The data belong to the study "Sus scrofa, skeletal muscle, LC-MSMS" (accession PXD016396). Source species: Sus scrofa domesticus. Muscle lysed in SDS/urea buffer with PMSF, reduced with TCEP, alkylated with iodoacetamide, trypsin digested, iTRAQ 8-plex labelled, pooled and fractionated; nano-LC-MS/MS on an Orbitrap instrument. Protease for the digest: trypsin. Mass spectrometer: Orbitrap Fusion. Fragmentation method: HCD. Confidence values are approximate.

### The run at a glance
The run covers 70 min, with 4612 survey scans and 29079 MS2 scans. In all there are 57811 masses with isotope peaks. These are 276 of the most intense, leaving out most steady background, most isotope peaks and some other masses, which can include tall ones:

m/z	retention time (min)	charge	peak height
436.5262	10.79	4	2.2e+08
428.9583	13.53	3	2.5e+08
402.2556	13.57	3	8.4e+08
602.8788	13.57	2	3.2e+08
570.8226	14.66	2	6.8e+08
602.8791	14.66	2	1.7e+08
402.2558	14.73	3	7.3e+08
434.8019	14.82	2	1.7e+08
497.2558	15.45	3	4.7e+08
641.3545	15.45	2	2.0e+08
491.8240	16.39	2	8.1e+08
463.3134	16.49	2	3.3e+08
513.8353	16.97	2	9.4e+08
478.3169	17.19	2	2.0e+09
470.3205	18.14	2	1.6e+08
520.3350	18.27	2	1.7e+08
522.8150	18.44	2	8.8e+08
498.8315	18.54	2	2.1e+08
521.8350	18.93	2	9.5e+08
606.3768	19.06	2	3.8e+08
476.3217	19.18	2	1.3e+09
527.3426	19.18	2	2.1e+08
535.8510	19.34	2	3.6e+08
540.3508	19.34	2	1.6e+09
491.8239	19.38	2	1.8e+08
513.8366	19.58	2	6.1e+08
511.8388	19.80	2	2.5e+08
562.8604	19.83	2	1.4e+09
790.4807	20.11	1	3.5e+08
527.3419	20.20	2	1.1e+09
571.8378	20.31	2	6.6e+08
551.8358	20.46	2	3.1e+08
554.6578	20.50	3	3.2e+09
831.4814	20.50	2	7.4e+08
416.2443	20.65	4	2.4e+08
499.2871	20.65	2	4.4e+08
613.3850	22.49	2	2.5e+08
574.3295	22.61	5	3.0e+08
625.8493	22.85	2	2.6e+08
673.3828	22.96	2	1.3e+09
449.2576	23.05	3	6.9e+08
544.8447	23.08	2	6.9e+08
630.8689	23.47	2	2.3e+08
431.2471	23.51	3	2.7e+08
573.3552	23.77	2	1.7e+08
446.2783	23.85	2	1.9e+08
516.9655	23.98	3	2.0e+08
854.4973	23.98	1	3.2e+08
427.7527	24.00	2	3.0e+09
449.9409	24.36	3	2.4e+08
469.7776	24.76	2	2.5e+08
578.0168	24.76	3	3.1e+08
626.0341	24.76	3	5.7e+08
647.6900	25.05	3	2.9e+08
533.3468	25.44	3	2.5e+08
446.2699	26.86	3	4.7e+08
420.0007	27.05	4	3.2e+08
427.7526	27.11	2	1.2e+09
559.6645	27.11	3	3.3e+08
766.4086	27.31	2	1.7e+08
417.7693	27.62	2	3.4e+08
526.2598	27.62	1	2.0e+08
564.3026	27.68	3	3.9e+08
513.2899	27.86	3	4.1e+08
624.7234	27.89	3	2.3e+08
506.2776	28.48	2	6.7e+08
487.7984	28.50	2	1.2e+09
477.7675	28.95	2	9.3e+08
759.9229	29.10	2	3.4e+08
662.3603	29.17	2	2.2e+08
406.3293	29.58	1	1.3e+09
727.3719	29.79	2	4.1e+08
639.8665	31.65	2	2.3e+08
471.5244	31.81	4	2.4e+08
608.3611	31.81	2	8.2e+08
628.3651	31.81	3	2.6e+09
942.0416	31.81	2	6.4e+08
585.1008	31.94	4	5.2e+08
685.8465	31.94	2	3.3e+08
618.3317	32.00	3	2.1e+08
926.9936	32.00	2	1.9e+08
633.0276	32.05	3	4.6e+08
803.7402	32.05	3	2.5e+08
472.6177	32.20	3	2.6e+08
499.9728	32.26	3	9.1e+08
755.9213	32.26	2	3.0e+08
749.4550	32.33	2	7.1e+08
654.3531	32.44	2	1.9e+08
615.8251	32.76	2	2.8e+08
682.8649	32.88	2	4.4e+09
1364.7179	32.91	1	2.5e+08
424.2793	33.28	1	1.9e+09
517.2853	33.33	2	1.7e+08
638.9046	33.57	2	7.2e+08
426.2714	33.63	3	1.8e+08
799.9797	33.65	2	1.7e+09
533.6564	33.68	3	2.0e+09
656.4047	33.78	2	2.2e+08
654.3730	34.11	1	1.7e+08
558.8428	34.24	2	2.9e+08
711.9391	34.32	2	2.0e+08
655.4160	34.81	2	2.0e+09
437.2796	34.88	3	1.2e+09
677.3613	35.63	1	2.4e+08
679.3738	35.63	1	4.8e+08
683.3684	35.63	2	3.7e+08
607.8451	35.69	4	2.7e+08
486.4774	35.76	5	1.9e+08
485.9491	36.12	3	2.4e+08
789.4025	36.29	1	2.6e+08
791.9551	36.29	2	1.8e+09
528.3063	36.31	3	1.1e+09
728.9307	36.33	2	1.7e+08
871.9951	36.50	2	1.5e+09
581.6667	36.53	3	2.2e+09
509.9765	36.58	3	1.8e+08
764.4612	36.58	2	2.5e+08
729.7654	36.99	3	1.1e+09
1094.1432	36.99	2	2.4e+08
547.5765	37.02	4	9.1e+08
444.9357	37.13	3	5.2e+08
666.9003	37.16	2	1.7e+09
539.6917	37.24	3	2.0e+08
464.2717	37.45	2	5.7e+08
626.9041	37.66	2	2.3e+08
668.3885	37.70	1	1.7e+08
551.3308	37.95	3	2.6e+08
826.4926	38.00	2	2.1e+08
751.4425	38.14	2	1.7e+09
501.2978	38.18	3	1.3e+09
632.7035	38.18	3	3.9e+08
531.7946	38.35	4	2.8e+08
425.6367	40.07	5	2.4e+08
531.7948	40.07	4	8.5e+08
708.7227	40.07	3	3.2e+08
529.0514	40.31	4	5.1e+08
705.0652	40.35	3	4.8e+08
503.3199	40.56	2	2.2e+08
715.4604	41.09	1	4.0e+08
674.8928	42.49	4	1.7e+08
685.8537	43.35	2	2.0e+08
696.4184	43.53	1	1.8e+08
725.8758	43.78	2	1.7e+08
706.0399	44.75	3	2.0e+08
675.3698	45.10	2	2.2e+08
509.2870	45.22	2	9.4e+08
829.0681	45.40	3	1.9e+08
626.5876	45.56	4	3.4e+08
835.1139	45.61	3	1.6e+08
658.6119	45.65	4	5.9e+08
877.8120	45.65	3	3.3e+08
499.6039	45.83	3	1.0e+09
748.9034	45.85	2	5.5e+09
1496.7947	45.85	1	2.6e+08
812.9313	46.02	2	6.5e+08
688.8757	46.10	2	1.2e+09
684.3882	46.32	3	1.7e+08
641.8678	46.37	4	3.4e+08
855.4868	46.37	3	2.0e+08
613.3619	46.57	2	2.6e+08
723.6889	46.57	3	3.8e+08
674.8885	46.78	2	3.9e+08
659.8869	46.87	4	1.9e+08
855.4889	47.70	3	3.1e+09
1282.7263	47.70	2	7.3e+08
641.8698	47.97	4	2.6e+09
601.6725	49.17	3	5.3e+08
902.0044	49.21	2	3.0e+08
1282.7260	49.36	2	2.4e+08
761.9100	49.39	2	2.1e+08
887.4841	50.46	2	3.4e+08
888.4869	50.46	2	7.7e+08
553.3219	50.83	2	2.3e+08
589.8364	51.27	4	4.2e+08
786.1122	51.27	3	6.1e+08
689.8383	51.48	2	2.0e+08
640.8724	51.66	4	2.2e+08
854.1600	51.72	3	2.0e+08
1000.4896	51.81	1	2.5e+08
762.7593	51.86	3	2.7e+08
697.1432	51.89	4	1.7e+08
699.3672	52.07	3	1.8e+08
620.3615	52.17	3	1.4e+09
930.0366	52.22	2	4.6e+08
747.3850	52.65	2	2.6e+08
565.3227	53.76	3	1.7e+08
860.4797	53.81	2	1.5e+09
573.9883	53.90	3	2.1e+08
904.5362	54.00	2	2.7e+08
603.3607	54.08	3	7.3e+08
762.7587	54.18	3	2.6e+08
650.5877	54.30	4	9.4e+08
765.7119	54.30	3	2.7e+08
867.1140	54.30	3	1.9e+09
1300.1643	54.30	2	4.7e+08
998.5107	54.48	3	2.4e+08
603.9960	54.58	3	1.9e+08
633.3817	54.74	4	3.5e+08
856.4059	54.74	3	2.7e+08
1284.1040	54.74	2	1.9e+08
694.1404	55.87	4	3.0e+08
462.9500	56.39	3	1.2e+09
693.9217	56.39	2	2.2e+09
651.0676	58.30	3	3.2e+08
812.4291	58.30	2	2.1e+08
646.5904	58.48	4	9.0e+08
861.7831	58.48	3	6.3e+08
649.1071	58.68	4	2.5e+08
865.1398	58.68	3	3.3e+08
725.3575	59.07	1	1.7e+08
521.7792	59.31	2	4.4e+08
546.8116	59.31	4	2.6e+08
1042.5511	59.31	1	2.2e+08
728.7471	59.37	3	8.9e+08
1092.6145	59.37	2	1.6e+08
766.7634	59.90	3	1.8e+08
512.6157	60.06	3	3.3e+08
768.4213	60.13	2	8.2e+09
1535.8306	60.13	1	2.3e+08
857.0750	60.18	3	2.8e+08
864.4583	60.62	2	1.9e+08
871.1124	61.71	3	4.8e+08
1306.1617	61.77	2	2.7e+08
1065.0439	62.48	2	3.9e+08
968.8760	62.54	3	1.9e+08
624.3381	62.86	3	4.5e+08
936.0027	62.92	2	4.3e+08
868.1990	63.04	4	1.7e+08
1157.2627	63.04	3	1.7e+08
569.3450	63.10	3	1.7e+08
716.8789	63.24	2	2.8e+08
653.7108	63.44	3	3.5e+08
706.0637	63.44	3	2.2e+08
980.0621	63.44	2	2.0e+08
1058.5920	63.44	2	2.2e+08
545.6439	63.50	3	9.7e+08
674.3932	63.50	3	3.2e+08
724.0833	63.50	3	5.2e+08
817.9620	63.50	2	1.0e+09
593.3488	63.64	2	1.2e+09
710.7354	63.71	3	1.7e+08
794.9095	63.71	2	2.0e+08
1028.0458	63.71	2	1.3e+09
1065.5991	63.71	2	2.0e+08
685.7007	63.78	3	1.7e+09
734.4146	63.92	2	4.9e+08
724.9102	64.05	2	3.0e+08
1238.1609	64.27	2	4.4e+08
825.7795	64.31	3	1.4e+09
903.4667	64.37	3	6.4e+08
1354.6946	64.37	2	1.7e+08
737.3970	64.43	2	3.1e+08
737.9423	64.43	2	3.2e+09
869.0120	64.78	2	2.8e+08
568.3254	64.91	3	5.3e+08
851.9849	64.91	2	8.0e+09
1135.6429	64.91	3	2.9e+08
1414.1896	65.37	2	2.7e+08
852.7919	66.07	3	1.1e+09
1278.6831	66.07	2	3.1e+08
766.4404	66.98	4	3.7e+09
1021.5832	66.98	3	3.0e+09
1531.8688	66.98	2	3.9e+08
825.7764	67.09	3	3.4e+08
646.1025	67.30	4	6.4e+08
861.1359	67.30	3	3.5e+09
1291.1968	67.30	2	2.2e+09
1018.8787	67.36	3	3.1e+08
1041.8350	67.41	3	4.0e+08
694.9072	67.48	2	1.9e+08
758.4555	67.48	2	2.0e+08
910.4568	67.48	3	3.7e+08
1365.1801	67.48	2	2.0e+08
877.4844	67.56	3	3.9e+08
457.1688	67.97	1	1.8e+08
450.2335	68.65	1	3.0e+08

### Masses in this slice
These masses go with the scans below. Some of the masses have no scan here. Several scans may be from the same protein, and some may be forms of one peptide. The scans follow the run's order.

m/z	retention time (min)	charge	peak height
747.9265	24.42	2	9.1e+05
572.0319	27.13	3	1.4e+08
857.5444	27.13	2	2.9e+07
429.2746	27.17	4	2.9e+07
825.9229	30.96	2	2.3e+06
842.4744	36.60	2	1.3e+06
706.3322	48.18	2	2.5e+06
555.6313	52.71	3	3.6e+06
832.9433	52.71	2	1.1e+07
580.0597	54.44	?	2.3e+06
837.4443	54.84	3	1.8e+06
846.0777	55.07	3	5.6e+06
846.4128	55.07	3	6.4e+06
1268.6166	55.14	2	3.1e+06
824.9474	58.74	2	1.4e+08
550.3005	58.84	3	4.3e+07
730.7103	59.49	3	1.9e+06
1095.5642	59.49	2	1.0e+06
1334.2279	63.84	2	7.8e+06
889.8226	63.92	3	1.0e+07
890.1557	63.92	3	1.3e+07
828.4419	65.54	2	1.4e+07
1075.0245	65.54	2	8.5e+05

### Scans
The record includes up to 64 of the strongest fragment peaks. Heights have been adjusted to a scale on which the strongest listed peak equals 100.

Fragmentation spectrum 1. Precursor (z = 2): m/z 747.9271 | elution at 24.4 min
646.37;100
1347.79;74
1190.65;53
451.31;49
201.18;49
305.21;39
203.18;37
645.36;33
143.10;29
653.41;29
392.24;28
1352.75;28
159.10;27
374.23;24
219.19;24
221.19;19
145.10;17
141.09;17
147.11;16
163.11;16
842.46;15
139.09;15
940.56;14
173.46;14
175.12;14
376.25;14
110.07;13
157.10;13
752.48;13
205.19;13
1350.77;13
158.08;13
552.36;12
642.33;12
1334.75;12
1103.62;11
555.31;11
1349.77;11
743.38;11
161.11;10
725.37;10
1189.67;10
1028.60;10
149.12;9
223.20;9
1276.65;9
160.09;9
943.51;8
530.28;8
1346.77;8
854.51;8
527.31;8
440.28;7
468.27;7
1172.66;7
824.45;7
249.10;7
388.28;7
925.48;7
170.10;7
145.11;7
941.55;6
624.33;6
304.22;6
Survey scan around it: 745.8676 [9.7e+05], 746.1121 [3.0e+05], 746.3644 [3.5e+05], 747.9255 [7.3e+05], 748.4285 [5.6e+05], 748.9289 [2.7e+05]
Suggested sequence: [+304.2054]-SYSTVTTK[+304.2054] (confidence 99%)
Protein: Titin (A0A480SN35)
Fragment ions: y1 at 451.31, y2 at 552.36, y3 at 653.41, y4 at 752.48, y6 at 940.56, y7 at 1103.62, b1 at 392.24, b2 at 555.31, b3 at 642.33, b4 at 743.38, b5 at 842.46, b6 at 943.51, b3-H2O at 624.33, b4-H2O at 725.37, b5-H2O at 824.45, b6-H2O at 925.48, a2 at 527.31

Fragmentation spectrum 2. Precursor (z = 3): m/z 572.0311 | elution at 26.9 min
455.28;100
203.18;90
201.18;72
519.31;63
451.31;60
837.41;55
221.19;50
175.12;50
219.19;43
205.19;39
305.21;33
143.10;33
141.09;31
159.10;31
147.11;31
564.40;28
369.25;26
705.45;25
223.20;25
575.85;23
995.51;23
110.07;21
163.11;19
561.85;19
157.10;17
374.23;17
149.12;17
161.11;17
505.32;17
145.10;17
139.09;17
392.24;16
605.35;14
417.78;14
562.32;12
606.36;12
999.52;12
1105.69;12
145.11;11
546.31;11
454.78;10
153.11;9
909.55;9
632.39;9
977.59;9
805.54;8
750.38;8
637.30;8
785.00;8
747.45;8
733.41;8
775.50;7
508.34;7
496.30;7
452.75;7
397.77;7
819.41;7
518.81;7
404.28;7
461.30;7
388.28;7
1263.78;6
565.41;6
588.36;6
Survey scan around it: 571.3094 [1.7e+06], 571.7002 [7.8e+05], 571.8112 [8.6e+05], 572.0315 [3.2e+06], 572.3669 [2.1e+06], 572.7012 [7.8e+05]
Suggested sequence: [+304.2054]-K[+304.2054]GDQILK[+304.2054] (confidence 98%)
Protein: Titin (A0A480SN35)
Fragment ions: y1 at 451.31, y2 at 564.40, y4 at 805.54, y6 at 977.59, b1++ at 369.25, b2++ at 397.77, b3 at 909.55, b3++ at 455.28, b4++ at 519.31, b5++ at 575.85, b6 at 1263.78, b6++ at 632.39

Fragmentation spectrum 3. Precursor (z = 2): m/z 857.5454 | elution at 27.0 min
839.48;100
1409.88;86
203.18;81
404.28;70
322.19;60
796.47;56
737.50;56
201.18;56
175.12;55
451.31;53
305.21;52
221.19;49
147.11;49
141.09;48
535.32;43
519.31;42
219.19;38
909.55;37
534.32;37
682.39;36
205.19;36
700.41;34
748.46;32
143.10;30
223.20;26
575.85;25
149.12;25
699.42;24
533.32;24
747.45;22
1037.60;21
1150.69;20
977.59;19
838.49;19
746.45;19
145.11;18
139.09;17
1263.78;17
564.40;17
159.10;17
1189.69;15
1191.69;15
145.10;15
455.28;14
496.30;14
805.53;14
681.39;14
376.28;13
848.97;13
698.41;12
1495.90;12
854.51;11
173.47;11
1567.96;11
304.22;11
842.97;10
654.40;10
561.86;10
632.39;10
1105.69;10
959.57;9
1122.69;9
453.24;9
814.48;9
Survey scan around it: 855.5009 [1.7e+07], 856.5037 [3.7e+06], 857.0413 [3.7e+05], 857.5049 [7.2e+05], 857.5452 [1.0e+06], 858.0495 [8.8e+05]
Same neutral mass as scan 2, at another charge and at about the same time. Shared peaks include that scan's b4++, b5++, b6, b6++, y1, y2, y4 and y6.
Suggested sequence: [+304.2054]-K[+304.2054]GDQILK[+304.2054] (confidence 95%)
Protein: Titin (A0A480SN35)
Fragment ions: y1 at 451.31, y2 at 564.40, y4 at 805.53, y6 at 977.59, b1 at 737.50, b3 at 909.55, b4 at 1037.60, b4++ at 519.31, b5 at 1150.69, b5++ at 575.85, b6 at 1263.78, b6++ at 632.39, y6-H2O at 959.57, tag ion at 305.21

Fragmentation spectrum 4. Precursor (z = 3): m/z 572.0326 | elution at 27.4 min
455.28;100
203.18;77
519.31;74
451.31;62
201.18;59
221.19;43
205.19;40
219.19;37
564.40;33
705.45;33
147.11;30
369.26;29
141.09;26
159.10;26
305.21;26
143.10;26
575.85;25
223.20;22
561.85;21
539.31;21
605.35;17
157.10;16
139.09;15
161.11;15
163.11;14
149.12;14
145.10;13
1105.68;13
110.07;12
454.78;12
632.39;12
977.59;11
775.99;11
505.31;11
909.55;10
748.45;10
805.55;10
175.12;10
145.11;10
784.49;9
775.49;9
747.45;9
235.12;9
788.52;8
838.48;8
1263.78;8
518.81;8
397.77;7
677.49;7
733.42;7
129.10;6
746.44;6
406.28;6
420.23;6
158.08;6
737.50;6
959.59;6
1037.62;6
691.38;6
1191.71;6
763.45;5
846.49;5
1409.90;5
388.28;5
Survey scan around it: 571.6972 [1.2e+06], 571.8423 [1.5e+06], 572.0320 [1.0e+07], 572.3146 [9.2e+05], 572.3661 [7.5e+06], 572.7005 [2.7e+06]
The same neutral mass as scan 3, in a different charge state and at about the same time. Recurring here: that scan's b4++, b5++, b6, b6++, y1, y2, y4 and y6.
Suggested sequence: [+304.2054]-K[+304.2054]GDQILK[+304.2054] (confidence 99%)
Protein: Titin (A0A480SN35)
Fragment ions: y1 at 451.31, y2 at 564.40, y3 at 677.49, y4 at 805.55, y6 at 977.59, b1 at 737.50, b1++ at 369.26, b2++ at 397.77, b3 at 909.55, b3++ at 455.28, b4 at 1037.62, b4++ at 519.31, b5++ at 575.85, b6 at 1263.78, b6++ at 632.39, y4-NH3 at 788.52, y6-H2O at 959.59

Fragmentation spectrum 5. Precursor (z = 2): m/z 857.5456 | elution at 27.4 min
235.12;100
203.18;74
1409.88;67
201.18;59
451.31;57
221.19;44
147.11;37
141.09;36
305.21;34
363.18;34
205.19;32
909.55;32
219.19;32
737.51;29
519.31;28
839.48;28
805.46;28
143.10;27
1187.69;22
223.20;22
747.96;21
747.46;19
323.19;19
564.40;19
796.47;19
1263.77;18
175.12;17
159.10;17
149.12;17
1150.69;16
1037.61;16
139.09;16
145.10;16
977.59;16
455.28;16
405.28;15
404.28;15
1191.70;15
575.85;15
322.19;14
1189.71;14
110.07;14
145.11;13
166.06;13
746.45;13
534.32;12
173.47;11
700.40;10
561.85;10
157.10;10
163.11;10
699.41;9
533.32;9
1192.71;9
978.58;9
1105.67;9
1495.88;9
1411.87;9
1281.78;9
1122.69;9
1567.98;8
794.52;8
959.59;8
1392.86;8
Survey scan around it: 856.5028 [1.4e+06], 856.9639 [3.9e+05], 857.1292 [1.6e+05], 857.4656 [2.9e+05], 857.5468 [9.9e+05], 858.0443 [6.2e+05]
Same precursor as scan 3 and at about the same time. The peaks in common include scan 3's b4, b4++, b5, b5++, b6, y1, y2 and y6.
Suggested sequence: [+304.2054]-K[+304.2054]GDQILK[+304.2054] (confidence 98%)
Protein: Titin (A0A480SN35)
Fragment ions: y1 at 451.31, y2 at 564.40, y6 at 977.59, b1 at 737.51, b2 at 794.52, b3 at 909.55, b4 at 1037.61, b4++ at 519.31, b5 at 1150.69, b5++ at 575.85, b6 at 1263.77, y6-H2O at 959.59, a5 at 1122.69, tag ion at 305.21

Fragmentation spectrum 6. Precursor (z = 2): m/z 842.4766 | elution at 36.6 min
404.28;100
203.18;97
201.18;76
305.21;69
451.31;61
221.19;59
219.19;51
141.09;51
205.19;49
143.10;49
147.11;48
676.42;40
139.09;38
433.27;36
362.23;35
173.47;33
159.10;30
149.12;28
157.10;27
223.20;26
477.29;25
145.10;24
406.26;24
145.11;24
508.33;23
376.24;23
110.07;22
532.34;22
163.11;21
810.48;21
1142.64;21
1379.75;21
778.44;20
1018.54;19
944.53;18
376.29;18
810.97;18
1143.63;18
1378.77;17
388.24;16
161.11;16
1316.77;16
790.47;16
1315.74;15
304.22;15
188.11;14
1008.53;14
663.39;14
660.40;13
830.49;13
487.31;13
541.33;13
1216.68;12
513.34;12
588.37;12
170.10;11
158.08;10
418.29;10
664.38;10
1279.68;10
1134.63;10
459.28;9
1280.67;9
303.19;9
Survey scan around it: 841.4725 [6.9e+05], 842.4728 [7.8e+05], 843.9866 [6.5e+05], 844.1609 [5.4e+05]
Suggested sequence: [+304.2054]-VM[+15.9949]TIENPAGK[+304.2054] (confidence 99%)
Protein: Titin (A0A480SN35)
Fragment ions: y1 at 451.31, y2 at 508.33, y4 at 676.42, y5 at 790.47, y9 at 1280.67, b1 at 404.28, b6 at 1008.53, y9-CH4SO at 1216.68, b2-CH4SO at 487.31, b5-CH4SO at 830.49, b6-CH4SO at 944.53, tag ion at 305.21

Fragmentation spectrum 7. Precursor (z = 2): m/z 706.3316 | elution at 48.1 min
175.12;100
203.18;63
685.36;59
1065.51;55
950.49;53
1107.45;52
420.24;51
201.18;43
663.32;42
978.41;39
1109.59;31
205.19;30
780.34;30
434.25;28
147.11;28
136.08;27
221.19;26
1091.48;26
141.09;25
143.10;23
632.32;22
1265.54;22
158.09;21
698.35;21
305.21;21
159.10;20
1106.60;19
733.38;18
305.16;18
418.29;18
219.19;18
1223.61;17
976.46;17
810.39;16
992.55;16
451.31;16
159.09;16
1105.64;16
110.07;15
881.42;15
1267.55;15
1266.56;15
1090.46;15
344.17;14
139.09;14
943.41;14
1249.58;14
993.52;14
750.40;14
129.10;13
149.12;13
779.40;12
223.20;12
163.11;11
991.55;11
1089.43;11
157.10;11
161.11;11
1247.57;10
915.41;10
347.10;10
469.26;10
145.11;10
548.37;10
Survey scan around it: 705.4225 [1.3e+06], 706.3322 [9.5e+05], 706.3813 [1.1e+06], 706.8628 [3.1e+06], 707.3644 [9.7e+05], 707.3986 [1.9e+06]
Suggested sequence: [+304.2054]-EGC[+57.0215]EYFFR (confidence 90%)
Protein: Titin (A0A480SN35)
Fragment ions: y1 at 175.12, y3 at 469.26, y4 at 632.32, y7 at 978.41, b1 at 434.25, b4 at 780.34, b5 at 943.41, y1-NH3 at 158.09, y2-NH3 at 305.16, a5 at 915.41, GC[+57.0215]E internal at 347.10, immonium Y at 136.08

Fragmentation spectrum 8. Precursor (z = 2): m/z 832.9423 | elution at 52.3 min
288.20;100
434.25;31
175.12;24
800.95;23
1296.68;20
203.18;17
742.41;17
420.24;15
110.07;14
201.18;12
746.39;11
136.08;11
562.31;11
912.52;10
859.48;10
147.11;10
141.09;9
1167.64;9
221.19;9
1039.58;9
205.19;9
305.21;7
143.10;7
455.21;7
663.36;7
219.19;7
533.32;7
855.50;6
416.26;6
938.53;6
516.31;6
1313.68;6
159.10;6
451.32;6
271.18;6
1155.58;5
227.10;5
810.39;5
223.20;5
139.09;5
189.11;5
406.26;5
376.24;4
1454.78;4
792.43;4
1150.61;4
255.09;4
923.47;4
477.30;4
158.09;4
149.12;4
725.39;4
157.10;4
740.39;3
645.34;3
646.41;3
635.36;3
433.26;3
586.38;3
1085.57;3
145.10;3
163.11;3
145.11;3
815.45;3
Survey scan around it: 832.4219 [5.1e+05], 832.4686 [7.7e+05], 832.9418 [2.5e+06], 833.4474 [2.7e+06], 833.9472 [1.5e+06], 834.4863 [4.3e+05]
Suggested sequence: [+304.2054]-EQTM[+15.9949]LPELDLR (confidence 99%)
Protein: Titin (A0A480SN35)
Fragment ions: y1 at 175.12, y2 at 288.20, y4 at 516.31, y6 at 742.41, y7 at 855.50, b1 at 434.25, b2 at 562.31, b3 at 663.36, b4 at 810.39, b5 at 923.47, y1-NH3 at 158.09, y2-NH3 at 271.18, y6-NH3 at 725.39, y8-CH4SO at 938.53, y9-CH4SO at 1039.58, y9-H2O at 1085.57, y10-CH4SO at 1167.64, b3-H2O at 645.34, b4-CH4SO at 746.39, b5-CH4SO at 859.48, b9-CH4SO at 1313.68, a1 at 406.26, a3 at 635.36, prec-CH4SO++ at 800.95, PE internal at 227.10, PELD internal at 455.21

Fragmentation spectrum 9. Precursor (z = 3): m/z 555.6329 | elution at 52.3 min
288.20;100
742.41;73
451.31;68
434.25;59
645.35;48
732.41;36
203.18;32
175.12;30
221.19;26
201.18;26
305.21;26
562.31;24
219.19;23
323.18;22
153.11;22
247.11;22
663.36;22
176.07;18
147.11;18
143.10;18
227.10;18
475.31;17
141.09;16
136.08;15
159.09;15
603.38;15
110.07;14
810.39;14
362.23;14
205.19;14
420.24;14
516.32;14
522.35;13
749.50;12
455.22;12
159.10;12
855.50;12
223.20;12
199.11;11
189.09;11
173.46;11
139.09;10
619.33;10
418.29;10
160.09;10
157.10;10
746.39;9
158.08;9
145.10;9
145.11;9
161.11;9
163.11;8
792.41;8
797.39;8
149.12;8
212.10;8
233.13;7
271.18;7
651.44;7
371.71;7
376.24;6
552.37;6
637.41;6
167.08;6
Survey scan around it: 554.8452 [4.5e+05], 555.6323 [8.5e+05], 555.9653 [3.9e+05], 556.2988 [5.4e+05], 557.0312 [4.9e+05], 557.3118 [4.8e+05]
Same neutral mass as scan 8, at another charge and at about the same time. The peaks in common include scan 8's b2, b3, b4, y1, y2, y4, y6 and y7.
Suggested sequence: [+304.2054]-EQTM[+15.9949]LPELDLR (confidence 99%)
Protein: Titin (A0A480SN35)
Fragment ions: y1 at 175.12, y2 at 288.20, y4 at 516.32, y5 at 645.35, y5++ at 323.18, y6 at 742.41, y6++ at 371.71, y7 at 855.50, b1 at 434.25, b2 at 562.31, b3 at 663.36, b4 at 810.39, y2-NH3 at 271.18, PELD internal at 455.22

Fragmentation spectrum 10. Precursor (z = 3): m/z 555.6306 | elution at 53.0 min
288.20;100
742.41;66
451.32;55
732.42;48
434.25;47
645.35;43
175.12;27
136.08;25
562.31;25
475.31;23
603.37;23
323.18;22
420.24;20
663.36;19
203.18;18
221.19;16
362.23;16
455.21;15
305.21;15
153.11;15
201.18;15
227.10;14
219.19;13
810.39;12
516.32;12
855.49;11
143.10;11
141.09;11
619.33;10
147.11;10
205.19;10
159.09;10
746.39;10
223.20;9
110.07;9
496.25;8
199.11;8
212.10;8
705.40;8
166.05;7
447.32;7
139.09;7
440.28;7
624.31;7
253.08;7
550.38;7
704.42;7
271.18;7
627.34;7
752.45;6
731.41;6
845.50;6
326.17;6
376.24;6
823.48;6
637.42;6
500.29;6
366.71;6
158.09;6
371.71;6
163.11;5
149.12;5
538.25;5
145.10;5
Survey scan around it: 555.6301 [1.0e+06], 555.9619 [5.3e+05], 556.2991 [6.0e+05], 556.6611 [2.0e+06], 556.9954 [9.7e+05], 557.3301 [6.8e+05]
The same neutral mass as scan 8, in a different charge state. Recurring here: that scan's b2, b3, b4, y1, y2, y4, y6 and y7.
Suggested sequence: [+304.2054]-EQTM[+15.9949]LPELDLR (confidence 99%)
Protein: Titin (A0A480SN35)
Fragment ions: y1 at 175.12, y2 at 288.20, y4 at 516.32, y5 at 645.35, y5++ at 323.18, y6 at 742.41, y6++ at 371.71, y7 at 855.49, b1 at 434.25, b2 at 562.31, b3 at 663.36, b4 at 810.39, y1-NH3 at 158.09, y2-NH3 at 271.18, y5-H2O at 627.34, b4-CH4SO at 746.39, PE-CO internal at 199.11, PE internal at 227.10, PELD internal at 455.21

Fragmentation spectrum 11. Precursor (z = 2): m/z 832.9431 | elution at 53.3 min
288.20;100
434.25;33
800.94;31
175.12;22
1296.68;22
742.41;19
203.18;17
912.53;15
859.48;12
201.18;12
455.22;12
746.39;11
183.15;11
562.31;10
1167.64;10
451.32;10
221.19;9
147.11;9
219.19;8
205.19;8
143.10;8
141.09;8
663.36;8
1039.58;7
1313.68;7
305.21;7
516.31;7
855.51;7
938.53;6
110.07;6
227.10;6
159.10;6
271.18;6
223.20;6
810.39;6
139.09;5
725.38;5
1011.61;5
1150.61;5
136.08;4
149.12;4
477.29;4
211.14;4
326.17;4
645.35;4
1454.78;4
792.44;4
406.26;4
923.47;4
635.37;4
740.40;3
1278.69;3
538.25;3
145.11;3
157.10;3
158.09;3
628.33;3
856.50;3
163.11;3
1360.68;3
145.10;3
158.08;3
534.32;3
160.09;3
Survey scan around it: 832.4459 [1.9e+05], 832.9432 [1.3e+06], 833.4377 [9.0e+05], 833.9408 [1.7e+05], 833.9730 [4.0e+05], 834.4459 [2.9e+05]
Same precursor as scan 8. Recurring here: scan 8's b3, b4, b5, y1, y2, y4, y6 and y7.
Suggested sequence: [+304.2054]-EQTM[+15.9949]LPELDLR (confidence 99%)
Protein: Titin (A0A480SN35)
Fragment ions: y1 at 175.12, y2 at 288.20, y4 at 516.31, y5 at 645.35, y6 at 742.41, y7 at 855.51, b1 at 434.25, b2 at 562.31, b3 at 663.36, b4 at 810.39, b5 at 923.47, y1-NH3 at 158.09, y2-NH3 at 271.18, y5-NH3 at 628.33, y6-NH3 at 725.38, y8-CH4SO at 938.53, y9-CH4SO at 1039.58, y10-CH4SO at 1167.64, b4-CH4SO at 746.39, b5-CH4SO at 859.48, b9-CH4SO at 1313.68, b9-NH3 at 1360.68, a1 at 406.26, a2 at 534.32, a3 at 635.37, prec-CH4SO++ at 800.94, LP-CO internal at 183.15, LP internal at 211.14, PE internal at 227.10, PELD internal at 455.22

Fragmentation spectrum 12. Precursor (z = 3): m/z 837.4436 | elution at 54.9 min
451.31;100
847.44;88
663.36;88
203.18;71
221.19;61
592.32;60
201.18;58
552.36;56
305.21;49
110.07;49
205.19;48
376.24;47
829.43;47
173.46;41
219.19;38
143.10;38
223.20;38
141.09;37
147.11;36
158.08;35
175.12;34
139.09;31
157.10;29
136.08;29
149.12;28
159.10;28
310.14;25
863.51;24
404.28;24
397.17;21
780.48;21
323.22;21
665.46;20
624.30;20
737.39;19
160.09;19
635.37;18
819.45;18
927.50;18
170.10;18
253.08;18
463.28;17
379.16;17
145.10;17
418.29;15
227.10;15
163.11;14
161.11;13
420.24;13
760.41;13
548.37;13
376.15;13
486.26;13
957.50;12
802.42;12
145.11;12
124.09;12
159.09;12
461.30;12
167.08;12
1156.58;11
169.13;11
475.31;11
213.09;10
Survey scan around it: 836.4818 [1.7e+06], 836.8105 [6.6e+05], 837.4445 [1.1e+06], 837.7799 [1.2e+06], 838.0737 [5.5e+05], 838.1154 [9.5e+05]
Suggested sequence: [+304.2054]-ASEAPSPPDSLNIM[+15.9949]DITK[+304.2054] (confidence 99%)
Protein: Titin (A0A480SN35)
Fragment ions: y1 at 451.31, y2 at 552.36, y3 at 665.46, y4 at 780.48, y5 at 927.50, b1 at 376.24, b2 at 463.28, b3 at 592.32, b4 at 663.36, b5 at 760.41, b6 at 847.44, b9 at 1156.58, y5-CH4SO at 863.51, b6-H2O at 829.43, a4 at 635.37, a6 at 819.45, PPD internal at 310.14, IM[+15.9949]D internal at 376.15, SPPD internal at 397.17, PPDSLN internal at 624.30

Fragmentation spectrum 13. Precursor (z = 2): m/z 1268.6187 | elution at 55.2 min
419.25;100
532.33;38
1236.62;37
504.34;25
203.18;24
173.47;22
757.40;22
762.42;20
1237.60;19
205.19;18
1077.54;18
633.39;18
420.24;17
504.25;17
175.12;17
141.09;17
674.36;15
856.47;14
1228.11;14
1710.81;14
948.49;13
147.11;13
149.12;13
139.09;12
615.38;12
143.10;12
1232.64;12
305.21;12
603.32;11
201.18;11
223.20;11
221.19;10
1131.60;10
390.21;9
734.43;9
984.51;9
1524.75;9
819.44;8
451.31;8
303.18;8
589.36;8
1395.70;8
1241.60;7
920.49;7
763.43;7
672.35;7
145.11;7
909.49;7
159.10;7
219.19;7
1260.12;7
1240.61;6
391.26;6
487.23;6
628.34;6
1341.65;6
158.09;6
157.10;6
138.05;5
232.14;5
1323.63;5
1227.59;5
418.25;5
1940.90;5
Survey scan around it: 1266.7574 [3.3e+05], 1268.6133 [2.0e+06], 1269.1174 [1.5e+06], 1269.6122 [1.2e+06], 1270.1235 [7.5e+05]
Suggested sequence: [+304.2054]-NLTEGEEYTFQVM[+15.9949]AVNSAGR (confidence 99%)
Protein: Titin (A0A480SN35)
Fragment ions: y1 at 175.12, y2 at 232.14, y3 at 303.18, y4 at 390.21, y5 at 504.25, y6 at 603.32, y7 at 674.36, b1 at 419.25, b2 at 532.33, b3 at 633.39, b4 at 762.42, b5 at 819.44, b6 at 948.49, b7 at 1077.54, b8 at 1240.61, b9 at 1341.65, y1-NH3 at 158.09, y5-NH3 at 487.23, y8-CH4SO at 757.40, y11-CH4SO at 1131.60, y12-CH4SO at 1232.64, y13-CH4SO at 1395.70, y14-CH4SO at 1524.75, y16-CH4SO at 1710.81, y18-CH4SO at 1940.90, b3-H2O at 615.38, b9-H2O at 1323.63, a1 at 391.26, a2 at 504.34, a4 at 734.43, prec-CH4SO++ at 1236.62, prec-NH3++ at 1260.12, b8 iso1 at 1241.60

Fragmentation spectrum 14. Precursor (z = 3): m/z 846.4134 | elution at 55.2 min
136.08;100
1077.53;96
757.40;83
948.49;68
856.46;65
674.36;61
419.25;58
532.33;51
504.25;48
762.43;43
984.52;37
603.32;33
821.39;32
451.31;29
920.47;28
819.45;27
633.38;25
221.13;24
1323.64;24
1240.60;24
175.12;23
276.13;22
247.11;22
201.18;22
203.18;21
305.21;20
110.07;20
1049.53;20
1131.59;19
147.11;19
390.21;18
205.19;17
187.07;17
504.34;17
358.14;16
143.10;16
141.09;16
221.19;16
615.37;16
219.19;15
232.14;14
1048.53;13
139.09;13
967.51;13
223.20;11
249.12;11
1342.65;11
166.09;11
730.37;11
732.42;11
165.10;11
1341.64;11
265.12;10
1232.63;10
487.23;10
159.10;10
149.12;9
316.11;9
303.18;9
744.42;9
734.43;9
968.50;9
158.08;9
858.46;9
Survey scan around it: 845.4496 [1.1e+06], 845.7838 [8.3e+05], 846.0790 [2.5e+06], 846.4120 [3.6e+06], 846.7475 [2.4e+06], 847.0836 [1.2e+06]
Suggested sequence: [+304.2054]-NLTEGEEYTFQVM[+15.9949]AVNSAGR isolated at M+1 (confidence 99%)
Protein: Titin (A0A480SN35)
Fragment ions: y1 at 175.12, y2 at 232.14, y3 at 303.18, y4 at 390.21, y5 at 504.25, y6 at 603.32, y7 at 674.36, y8 at 821.39, y9 at 920.47, y10 at 1048.53, y13++ at 730.37, b1 at 419.25, b2 at 532.33, b3 at 633.38, b4 at 762.43, b5 at 819.45, b6 at 948.49, b7 at 1077.53, b8 at 1240.60, b9 at 1341.64, y5-NH3 at 487.23, y8-CH4SO at 757.40, y9-CH4SO at 856.46, y10-CH4SO at 984.52, y11-CH4SO at 1131.59, b3-H2O at 615.37, b4-H2O at 744.42, b9-H2O at 1323.64, a2 at 504.34, EG internal at 187.07, TF-CO internal at 221.13, VM[+15.9949] internal at 247.11, TF internal at 249.12, YT internal at 265.12, FQ internal at 276.13, EGE internal at 316.11, immonium Y at 136.08, y10 iso1 at 1049.53, b9 iso1 at 1342.65

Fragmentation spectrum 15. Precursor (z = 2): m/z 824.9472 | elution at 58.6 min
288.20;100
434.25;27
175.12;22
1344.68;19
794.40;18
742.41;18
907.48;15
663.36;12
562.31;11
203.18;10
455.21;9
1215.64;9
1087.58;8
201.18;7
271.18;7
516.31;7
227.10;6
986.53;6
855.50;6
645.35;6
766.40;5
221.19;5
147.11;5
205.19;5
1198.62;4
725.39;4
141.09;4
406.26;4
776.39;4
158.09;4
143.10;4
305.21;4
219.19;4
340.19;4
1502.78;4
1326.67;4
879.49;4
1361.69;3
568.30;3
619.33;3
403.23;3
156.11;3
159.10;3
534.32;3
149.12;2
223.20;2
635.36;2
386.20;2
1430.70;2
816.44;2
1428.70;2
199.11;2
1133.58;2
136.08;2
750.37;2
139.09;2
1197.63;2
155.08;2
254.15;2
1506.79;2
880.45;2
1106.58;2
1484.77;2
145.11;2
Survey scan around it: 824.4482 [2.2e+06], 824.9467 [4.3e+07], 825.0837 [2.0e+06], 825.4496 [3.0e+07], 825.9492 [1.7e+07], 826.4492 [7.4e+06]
Relative to scan 10, this peptide measures about 15.99 Da lighter. The peaks in common include that scan's b1, b2, b3, y1, y2, y4, y6 and y7. Moved by the same mass: scan 10's b4 to 794.40.
Suggested sequence: [+304.2054]-EQTMLPELDLR (confidence 99%)
Protein: Titin (A0A480SN35)
Fragment ions: y1 at 175.12, y2 at 288.20, y3 at 403.23, y4 at 516.31, y6 at 742.41, y7 at 855.50, y8 at 986.53, y9 at 1087.58, y10 at 1215.64, b1 at 434.25, b2 at 562.31, b3 at 663.36, b4 at 794.40, b5 at 907.48, b7 at 1133.58, b9 at 1361.69, y1-NH3 at 158.09, y2-NH3 at 271.18, y3-NH3 at 386.20, y6-NH3 at 725.39, y10-H2O at 1197.63, y10-NH3 at 1198.62, b4-H2O at 776.39, a1 at 406.26, a2 at 534.32, a3 at 635.36, a4 at 766.40, a5 at 879.49, prec-NH3++ at 816.44, PE-CO internal at 199.11, PE internal at 227.10, LPE internal at 340.19, PELD internal at 455.21, PELDL internal at 568.30

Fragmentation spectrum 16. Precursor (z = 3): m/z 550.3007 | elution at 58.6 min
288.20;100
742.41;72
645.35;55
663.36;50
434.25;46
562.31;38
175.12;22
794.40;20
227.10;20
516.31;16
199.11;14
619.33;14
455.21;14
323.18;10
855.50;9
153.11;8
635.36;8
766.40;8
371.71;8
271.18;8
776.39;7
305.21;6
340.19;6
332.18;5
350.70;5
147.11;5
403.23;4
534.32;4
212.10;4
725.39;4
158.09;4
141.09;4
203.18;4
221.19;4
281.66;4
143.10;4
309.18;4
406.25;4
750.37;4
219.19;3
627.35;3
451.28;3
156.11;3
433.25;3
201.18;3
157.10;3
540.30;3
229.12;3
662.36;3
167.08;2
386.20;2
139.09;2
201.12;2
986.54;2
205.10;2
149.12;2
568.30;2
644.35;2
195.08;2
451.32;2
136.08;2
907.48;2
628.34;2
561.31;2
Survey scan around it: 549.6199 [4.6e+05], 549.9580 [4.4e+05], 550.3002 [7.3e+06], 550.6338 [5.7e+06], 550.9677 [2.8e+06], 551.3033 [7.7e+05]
The same neutral mass as scan 15, in a different charge state and at about the same time. Shared peaks include scan 15's b5, y1, y2, y3, y4, y6, y7 and y8.
Suggested sequence: [+304.2054]-EQTMLPELDLR (confidence 99%)
Protein: Titin (A0A480SN35)
Fragment ions: y1 at 175.12, y2 at 288.20, y3 at 403.23, y4 at 516.31, y6 at 742.41, y6++ at 371.71, y7 at 855.50, y8 at 986.54, b1 at 434.25, b2 at 562.31, b3 at 663.36, b4 at 794.40, b5 at 907.48, y1-NH3 at 158.09, y2-NH3 at 271.18, y3-NH3 at 386.20, y5-H2O at 627.35, y5-NH3 at 628.34, y6-NH3 at 725.39, b4-H2O at 776.39, a2 at 534.32, a3 at 635.36, a4 at 766.40, PE-CO internal at 199.11, LD-CO internal at 201.12, PE internal at 227.10, LD internal at 229.12, LPE internal at 340.19, PELD internal at 455.21, PELDL internal at 568.30

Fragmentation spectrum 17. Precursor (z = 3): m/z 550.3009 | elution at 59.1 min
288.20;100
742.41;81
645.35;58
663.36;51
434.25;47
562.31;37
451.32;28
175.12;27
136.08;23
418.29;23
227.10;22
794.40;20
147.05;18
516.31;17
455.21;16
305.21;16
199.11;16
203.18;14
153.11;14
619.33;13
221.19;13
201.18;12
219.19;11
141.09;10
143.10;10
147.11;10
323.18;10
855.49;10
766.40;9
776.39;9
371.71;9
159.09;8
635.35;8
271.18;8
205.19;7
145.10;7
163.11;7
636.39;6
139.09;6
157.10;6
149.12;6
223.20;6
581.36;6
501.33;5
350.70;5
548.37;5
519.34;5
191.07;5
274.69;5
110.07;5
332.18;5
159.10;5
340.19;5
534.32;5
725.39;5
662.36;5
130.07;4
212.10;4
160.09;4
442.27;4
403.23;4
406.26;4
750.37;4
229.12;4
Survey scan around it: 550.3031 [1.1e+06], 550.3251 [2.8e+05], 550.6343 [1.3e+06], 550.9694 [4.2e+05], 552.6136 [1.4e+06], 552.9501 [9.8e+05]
The same precursor as scan 16. The peaks in common include scan 16's b4, y1, y2, y3, y4, y6, y6++ and y7.
Suggested sequence: [+304.2054]-EQTMLPELDLR (confidence 99%)
Protein: Titin (A0A480SN35)
Fragment ions: y1 at 175.12, y2 at 288.20, y3 at 403.23, y4 at 516.31, y5 at 645.35, y5++ at 323.18, y6 at 742.41, y6++ at 371.71, y7 at 855.49, b1 at 434.25, b2 at 562.31, b3 at 663.36, b4 at 794.40, y2-NH3 at 271.18, y6-NH3 at 725.39, b4-H2O at 776.39, a1 at 406.26, a2 at 534.32, a3 at 635.35, a4 at 766.40, PE-CO internal at 199.11, PE internal at 227.10, LD internal at 229.12, PELD internal at 455.21

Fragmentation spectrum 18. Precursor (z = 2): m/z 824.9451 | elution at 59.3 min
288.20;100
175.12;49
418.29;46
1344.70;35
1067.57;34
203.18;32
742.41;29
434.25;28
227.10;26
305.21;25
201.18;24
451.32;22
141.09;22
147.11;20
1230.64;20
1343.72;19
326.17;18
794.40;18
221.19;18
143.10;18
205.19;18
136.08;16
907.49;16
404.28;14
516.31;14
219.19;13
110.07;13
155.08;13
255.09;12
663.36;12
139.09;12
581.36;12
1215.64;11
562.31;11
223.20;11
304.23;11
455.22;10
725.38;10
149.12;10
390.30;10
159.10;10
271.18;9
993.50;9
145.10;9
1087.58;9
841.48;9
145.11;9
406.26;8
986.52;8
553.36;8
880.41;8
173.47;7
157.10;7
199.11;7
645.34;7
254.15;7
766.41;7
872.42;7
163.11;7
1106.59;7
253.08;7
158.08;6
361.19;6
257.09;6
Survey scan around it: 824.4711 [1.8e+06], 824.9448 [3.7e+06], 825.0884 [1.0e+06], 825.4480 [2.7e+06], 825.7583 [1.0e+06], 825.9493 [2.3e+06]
The same precursor as scan 15. The peaks in common include scan 15's b5, y1, y2, y4, y6, y8, y9 and y10.
Suggested sequence: [+304.2054]-EQTMLPELDLR (confidence 99%)
Protein: Titin (A0A480SN35)
Fragment ions: y1 at 175.12, y2 at 288.20, y4 at 516.31, y6 at 742.41, y8 at 986.52, y9 at 1087.58, y10 at 1215.64, b1 at 434.25, b2 at 562.31, b3 at 663.36, b4 at 794.40, b5 at 907.49, y2-NH3 at 271.18, y6-NH3 at 725.38, b3-H2O at 645.34, a1 at 406.26

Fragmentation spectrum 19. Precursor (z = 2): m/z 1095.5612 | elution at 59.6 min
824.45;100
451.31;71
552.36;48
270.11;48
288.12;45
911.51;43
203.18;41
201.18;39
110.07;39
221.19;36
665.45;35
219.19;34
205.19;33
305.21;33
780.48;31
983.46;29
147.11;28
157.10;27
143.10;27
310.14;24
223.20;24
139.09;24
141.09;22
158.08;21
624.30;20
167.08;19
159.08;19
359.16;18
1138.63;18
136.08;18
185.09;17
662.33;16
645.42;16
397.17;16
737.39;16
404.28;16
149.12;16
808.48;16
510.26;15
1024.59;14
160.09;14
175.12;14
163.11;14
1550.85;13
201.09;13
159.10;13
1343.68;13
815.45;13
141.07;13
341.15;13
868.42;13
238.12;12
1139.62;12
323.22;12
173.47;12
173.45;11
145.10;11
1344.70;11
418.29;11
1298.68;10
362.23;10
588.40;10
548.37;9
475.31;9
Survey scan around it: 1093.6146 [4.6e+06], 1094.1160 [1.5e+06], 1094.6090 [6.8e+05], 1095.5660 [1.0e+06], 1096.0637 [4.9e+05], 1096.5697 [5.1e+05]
Relative to scan 12, the neutral mass is about 320.20 Da lighter. Shared peaks include that scan's y1, y2, y3 and y4.
Suggested sequence: ASEAPSPPDSLNIMDITK[+304.2054] (confidence 99%)
Protein: Titin (A0A480SN35)
Fragment ions: y1 at 451.31, y2 at 552.36, y3 at 665.45, y4 at 780.48, y5 at 911.51, y6 at 1024.59, y7 at 1138.63, y11 at 1550.85, y12++ at 824.45, b2 at 159.08, b3 at 288.12, b4 at 359.16, y12-H2O++ at 815.45, b2-H2O at 141.07, b3-H2O at 270.11, b4-H2O at 341.15, PPD internal at 310.14, SPPD internal at 397.17, PPDSL internal at 510.26

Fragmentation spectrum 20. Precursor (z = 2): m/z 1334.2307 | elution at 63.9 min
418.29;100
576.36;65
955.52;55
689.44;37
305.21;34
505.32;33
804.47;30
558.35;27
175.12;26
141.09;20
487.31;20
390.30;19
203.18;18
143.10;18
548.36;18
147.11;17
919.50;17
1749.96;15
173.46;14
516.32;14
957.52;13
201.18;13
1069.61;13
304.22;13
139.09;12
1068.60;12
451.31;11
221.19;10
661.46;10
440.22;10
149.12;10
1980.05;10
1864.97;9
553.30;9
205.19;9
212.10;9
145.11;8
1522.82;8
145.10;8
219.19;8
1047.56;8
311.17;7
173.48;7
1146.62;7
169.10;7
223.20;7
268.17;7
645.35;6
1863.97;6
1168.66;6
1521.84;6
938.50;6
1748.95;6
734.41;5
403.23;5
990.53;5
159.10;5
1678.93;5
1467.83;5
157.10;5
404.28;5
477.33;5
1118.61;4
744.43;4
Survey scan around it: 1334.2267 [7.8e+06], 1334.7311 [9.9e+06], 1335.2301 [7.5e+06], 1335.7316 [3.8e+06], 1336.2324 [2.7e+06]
Suggested sequence: [+304.2054]-ISAIN[+0.9840]DAGVGEPAVIPNVEIVER (confidence 99%)
Protein: Titin (A0A480SN35)
Fragment ions: y1 at 175.12, y3 at 403.23, y4 at 516.32, y5 at 645.35, y6 at 744.43, y8 at 955.52, y9 at 1068.60, y14 at 1521.84, y17 at 1748.95, y18 at 1863.97, b1 at 418.29, b2 at 505.32, b3 at 576.36, b4 at 689.44, b5 at 804.47, b6 at 919.50, b7 at 990.53, b8 at 1047.56, b9 at 1146.62, y8-NH3 at 938.50, b2-H2O at 487.31, b3-H2O at 558.35, a1 at 390.30, a2 at 477.33, a3 at 548.36, a4 at 661.46, GV internal at 157.10, PA internal at 169.10, PN internal at 212.10, PAV internal at 268.17, PNV internal at 311.17, PNVE internal at 440.22, y9 iso1 at 1069.61, y18 iso1 at 1864.97

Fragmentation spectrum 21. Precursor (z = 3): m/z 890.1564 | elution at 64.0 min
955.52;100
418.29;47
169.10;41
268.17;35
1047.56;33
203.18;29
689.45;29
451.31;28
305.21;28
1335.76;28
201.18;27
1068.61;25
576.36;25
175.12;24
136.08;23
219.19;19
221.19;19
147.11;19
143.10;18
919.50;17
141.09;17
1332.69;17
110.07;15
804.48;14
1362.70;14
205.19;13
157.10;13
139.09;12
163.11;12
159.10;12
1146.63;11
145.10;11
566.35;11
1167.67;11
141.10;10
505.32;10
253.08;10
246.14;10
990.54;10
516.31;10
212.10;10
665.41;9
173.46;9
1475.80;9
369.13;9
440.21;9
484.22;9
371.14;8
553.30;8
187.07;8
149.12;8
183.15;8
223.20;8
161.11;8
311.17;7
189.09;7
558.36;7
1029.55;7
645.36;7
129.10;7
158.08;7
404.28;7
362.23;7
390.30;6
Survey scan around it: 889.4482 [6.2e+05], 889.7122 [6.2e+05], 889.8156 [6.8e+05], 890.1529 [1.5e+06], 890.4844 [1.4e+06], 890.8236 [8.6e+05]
Suggested sequence: [+304.2054]-ISAIN[+0.9840]DAGVGEPAVIPNVEIVER isolated at M+1 (confidence 90%)
Protein: Titin (A0A480SN35)
Fragment ions: y1 at 175.12, y4 at 516.31, y5 at 645.36, y8 at 955.52, y9 at 1068.61, y10 at 1167.67, y12 at 1335.76, b1 at 418.29, b2 at 505.32, b3 at 576.36, b4 at 689.45, b5 at 804.48, b6 at 919.50, b7 at 990.54, b8 at 1047.56, b9 at 1146.63, b11 at 1332.69, b3-H2O at 558.36, b8-H2O at 1029.55, a1 at 390.30, GV-CO internal at 129.10, PA-CO internal at 141.10, GV internal at 157.10, PA internal at 169.10, DA internal at 187.07, PN internal at 212.10, PAV internal at 268.17, PNV internal at 311.17, PNVE internal at 440.21, PNVEI internal at 553.30

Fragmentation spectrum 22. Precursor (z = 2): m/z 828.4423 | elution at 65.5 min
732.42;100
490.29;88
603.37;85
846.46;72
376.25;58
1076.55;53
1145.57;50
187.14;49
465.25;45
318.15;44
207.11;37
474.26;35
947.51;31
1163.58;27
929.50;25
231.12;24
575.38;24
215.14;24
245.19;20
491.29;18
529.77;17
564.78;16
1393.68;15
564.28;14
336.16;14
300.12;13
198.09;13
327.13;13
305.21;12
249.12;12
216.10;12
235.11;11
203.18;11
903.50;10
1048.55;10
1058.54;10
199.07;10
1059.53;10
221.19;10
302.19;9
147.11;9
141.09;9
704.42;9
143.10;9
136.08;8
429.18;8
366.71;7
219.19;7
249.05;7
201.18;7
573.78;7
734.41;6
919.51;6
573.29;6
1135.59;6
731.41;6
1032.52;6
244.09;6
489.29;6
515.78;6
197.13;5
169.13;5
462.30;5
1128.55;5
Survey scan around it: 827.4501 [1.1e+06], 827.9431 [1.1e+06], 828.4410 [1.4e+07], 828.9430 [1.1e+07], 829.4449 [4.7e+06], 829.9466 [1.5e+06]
Suggested sequence: [+304.2054]-ANIENTESFTLL (confidence 99%)
Protein: Titin (A0A480SN35)
Fragment ions: y2 at 245.19, b1 at 376.25, b2 at 490.29, b3 at 603.37, b4 at 732.42, b5 at 846.46, b6 at 947.51, b7 at 1076.55, b8 at 1163.58, b6-H2O at 929.50, b7-H2O at 1058.54, b7-NH3 at 1059.53, b8-H2O at 1145.57, b10-H2O at 1393.68, a2 at 462.30, a3 at 575.38, a4 at 704.42, a6 at 919.51, a7 at 1048.55, TL-CO internal at 187.14, TL-H2O internal at 197.13, NT-H2O internal at 198.09, SF-CO internal at 207.11, TL internal at 215.14, NT internal at 216.10, SF internal at 235.11, EN internal at 244.09, FT internal at 249.12, SFT-H2O internal at 318.15, SFT internal at 336.16

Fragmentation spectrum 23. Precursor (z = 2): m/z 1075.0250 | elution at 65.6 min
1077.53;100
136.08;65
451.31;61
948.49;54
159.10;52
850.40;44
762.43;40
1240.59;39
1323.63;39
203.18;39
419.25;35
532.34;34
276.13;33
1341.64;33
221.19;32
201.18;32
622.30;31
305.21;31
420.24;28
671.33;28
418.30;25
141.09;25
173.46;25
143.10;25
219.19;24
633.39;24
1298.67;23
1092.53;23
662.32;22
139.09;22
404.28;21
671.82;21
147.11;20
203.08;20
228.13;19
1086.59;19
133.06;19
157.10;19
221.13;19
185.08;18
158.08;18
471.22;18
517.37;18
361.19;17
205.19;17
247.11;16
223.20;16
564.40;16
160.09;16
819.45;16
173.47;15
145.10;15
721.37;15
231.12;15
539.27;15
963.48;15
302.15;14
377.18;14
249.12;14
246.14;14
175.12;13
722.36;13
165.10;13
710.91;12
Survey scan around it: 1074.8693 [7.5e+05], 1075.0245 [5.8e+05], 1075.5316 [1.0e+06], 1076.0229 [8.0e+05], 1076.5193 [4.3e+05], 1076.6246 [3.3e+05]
Against scan 13, the neutral mass is about 387.19 Da lighter. The peaks in common include scan 13's b2, b3, b4, b5, b6, b7, b8 and b9.
Suggested sequence: [+304.2054]-NLTEGEEYTFQVMAVN (confidence 99%)
Protein: Titin (A0A480SN35)
Fragment ions: y1 at 133.06, b1 at 419.25, b2 at 532.34, b3 at 633.39, b4 at 762.43, b5 at 819.45, b6 at 948.49, b7 at 1077.53, b8 at 1240.59, b9 at 1341.64, b9-H2O at 1323.63, VMA internal at 302.15, TFQ internal at 377.18, immonium Y at 136.08

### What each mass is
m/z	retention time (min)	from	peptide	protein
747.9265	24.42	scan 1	[+304.2054]-SYSTVTTK[+304.2054]	Titin (A0A480SN35)
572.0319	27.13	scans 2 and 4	[+304.2054]-K[+304.2054]GDQILK[+304.2054]	Titin (A0A480SN35)
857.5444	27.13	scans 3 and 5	[+304.2054]-K[+304.2054]GDQILK[+304.2054]	Titin (A0A480SN35)
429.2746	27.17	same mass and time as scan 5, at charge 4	[+304.2054]-K[+304.2054]GDQILK[+304.2054]	Titin (A0A480SN35)
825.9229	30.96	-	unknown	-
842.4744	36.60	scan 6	[+304.2054]-VM[+15.9949]TIENPAGK[+304.2054]	Titin (A0A480SN35)
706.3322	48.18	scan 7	[+304.2054]-EGC[+57.0215]EYFFR	Titin (A0A480SN35)
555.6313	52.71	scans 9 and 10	[+304.2054]-EQTM[+15.9949]LPELDLR	Titin (A0A480SN35)
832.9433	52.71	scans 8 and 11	[+304.2054]-EQTM[+15.9949]LPELDLR	Titin (A0A480SN35)
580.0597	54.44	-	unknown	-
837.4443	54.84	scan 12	[+304.2054]-ASEAPSPPDSLNIM[+15.9949]DITK[+304.2054]	Titin (A0A480SN35)
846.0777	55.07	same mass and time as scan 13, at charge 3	[+304.2054]-NLTEGEEYTFQVM[+15.9949]AVNSAGR	Titin (A0A480SN35)
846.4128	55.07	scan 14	[+304.2054]-NLTEGEEYTFQVM[+15.9949]AVNSAGR isolated at M+1	Titin (A0A480SN35)
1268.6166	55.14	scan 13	[+304.2054]-NLTEGEEYTFQVM[+15.9949]AVNSAGR	Titin (A0A480SN35)
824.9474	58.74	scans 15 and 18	[+304.2054]-EQTMLPELDLR	Titin (A0A480SN35)
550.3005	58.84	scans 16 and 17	[+304.2054]-EQTMLPELDLR	Titin (A0A480SN35)
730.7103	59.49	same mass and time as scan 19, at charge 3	ASEAPSPPDSLNIMDITK[+304.2054]	Titin (A0A480SN35)
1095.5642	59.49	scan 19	ASEAPSPPDSLNIMDITK[+304.2054]	Titin (A0A480SN35)
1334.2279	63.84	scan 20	[+304.2054]-ISAIN[+0.9840]DAGVGEPAVIPNVEIVER	Titin (A0A480SN35)
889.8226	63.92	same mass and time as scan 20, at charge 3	[+304.2054]-ISAIN[+0.9840]DAGVGEPAVIPNVEIVER	Titin (A0A480SN35)
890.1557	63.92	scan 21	[+304.2054]-ISAIN[+0.9840]DAGVGEPAVIPNVEIVER isolated at M+1	Titin (A0A480SN35)
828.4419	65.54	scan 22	[+304.2054]-ANIENTESFTLL	Titin (A0A480SN35)
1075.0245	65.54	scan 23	[+304.2054]-NLTEGEEYTFQVMAVN	Titin (A0A480SN35)

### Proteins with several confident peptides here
- Scans 1, 2, 3, 4, 5, 6, 7, 8, 9, 10, 11, 12, 13, 14, 15, 16, 17, 18, 19, 20, 21, 22 and 23: 10 peptides of Titin (A0A480SN35). These scans cover residues 15523-15545, 15596-15607, 15621-15630, 15688-15695, 15708-15715, 15736-15753, 15801-15820, 15833-15843 and 15876-15882 of its 28113 residues.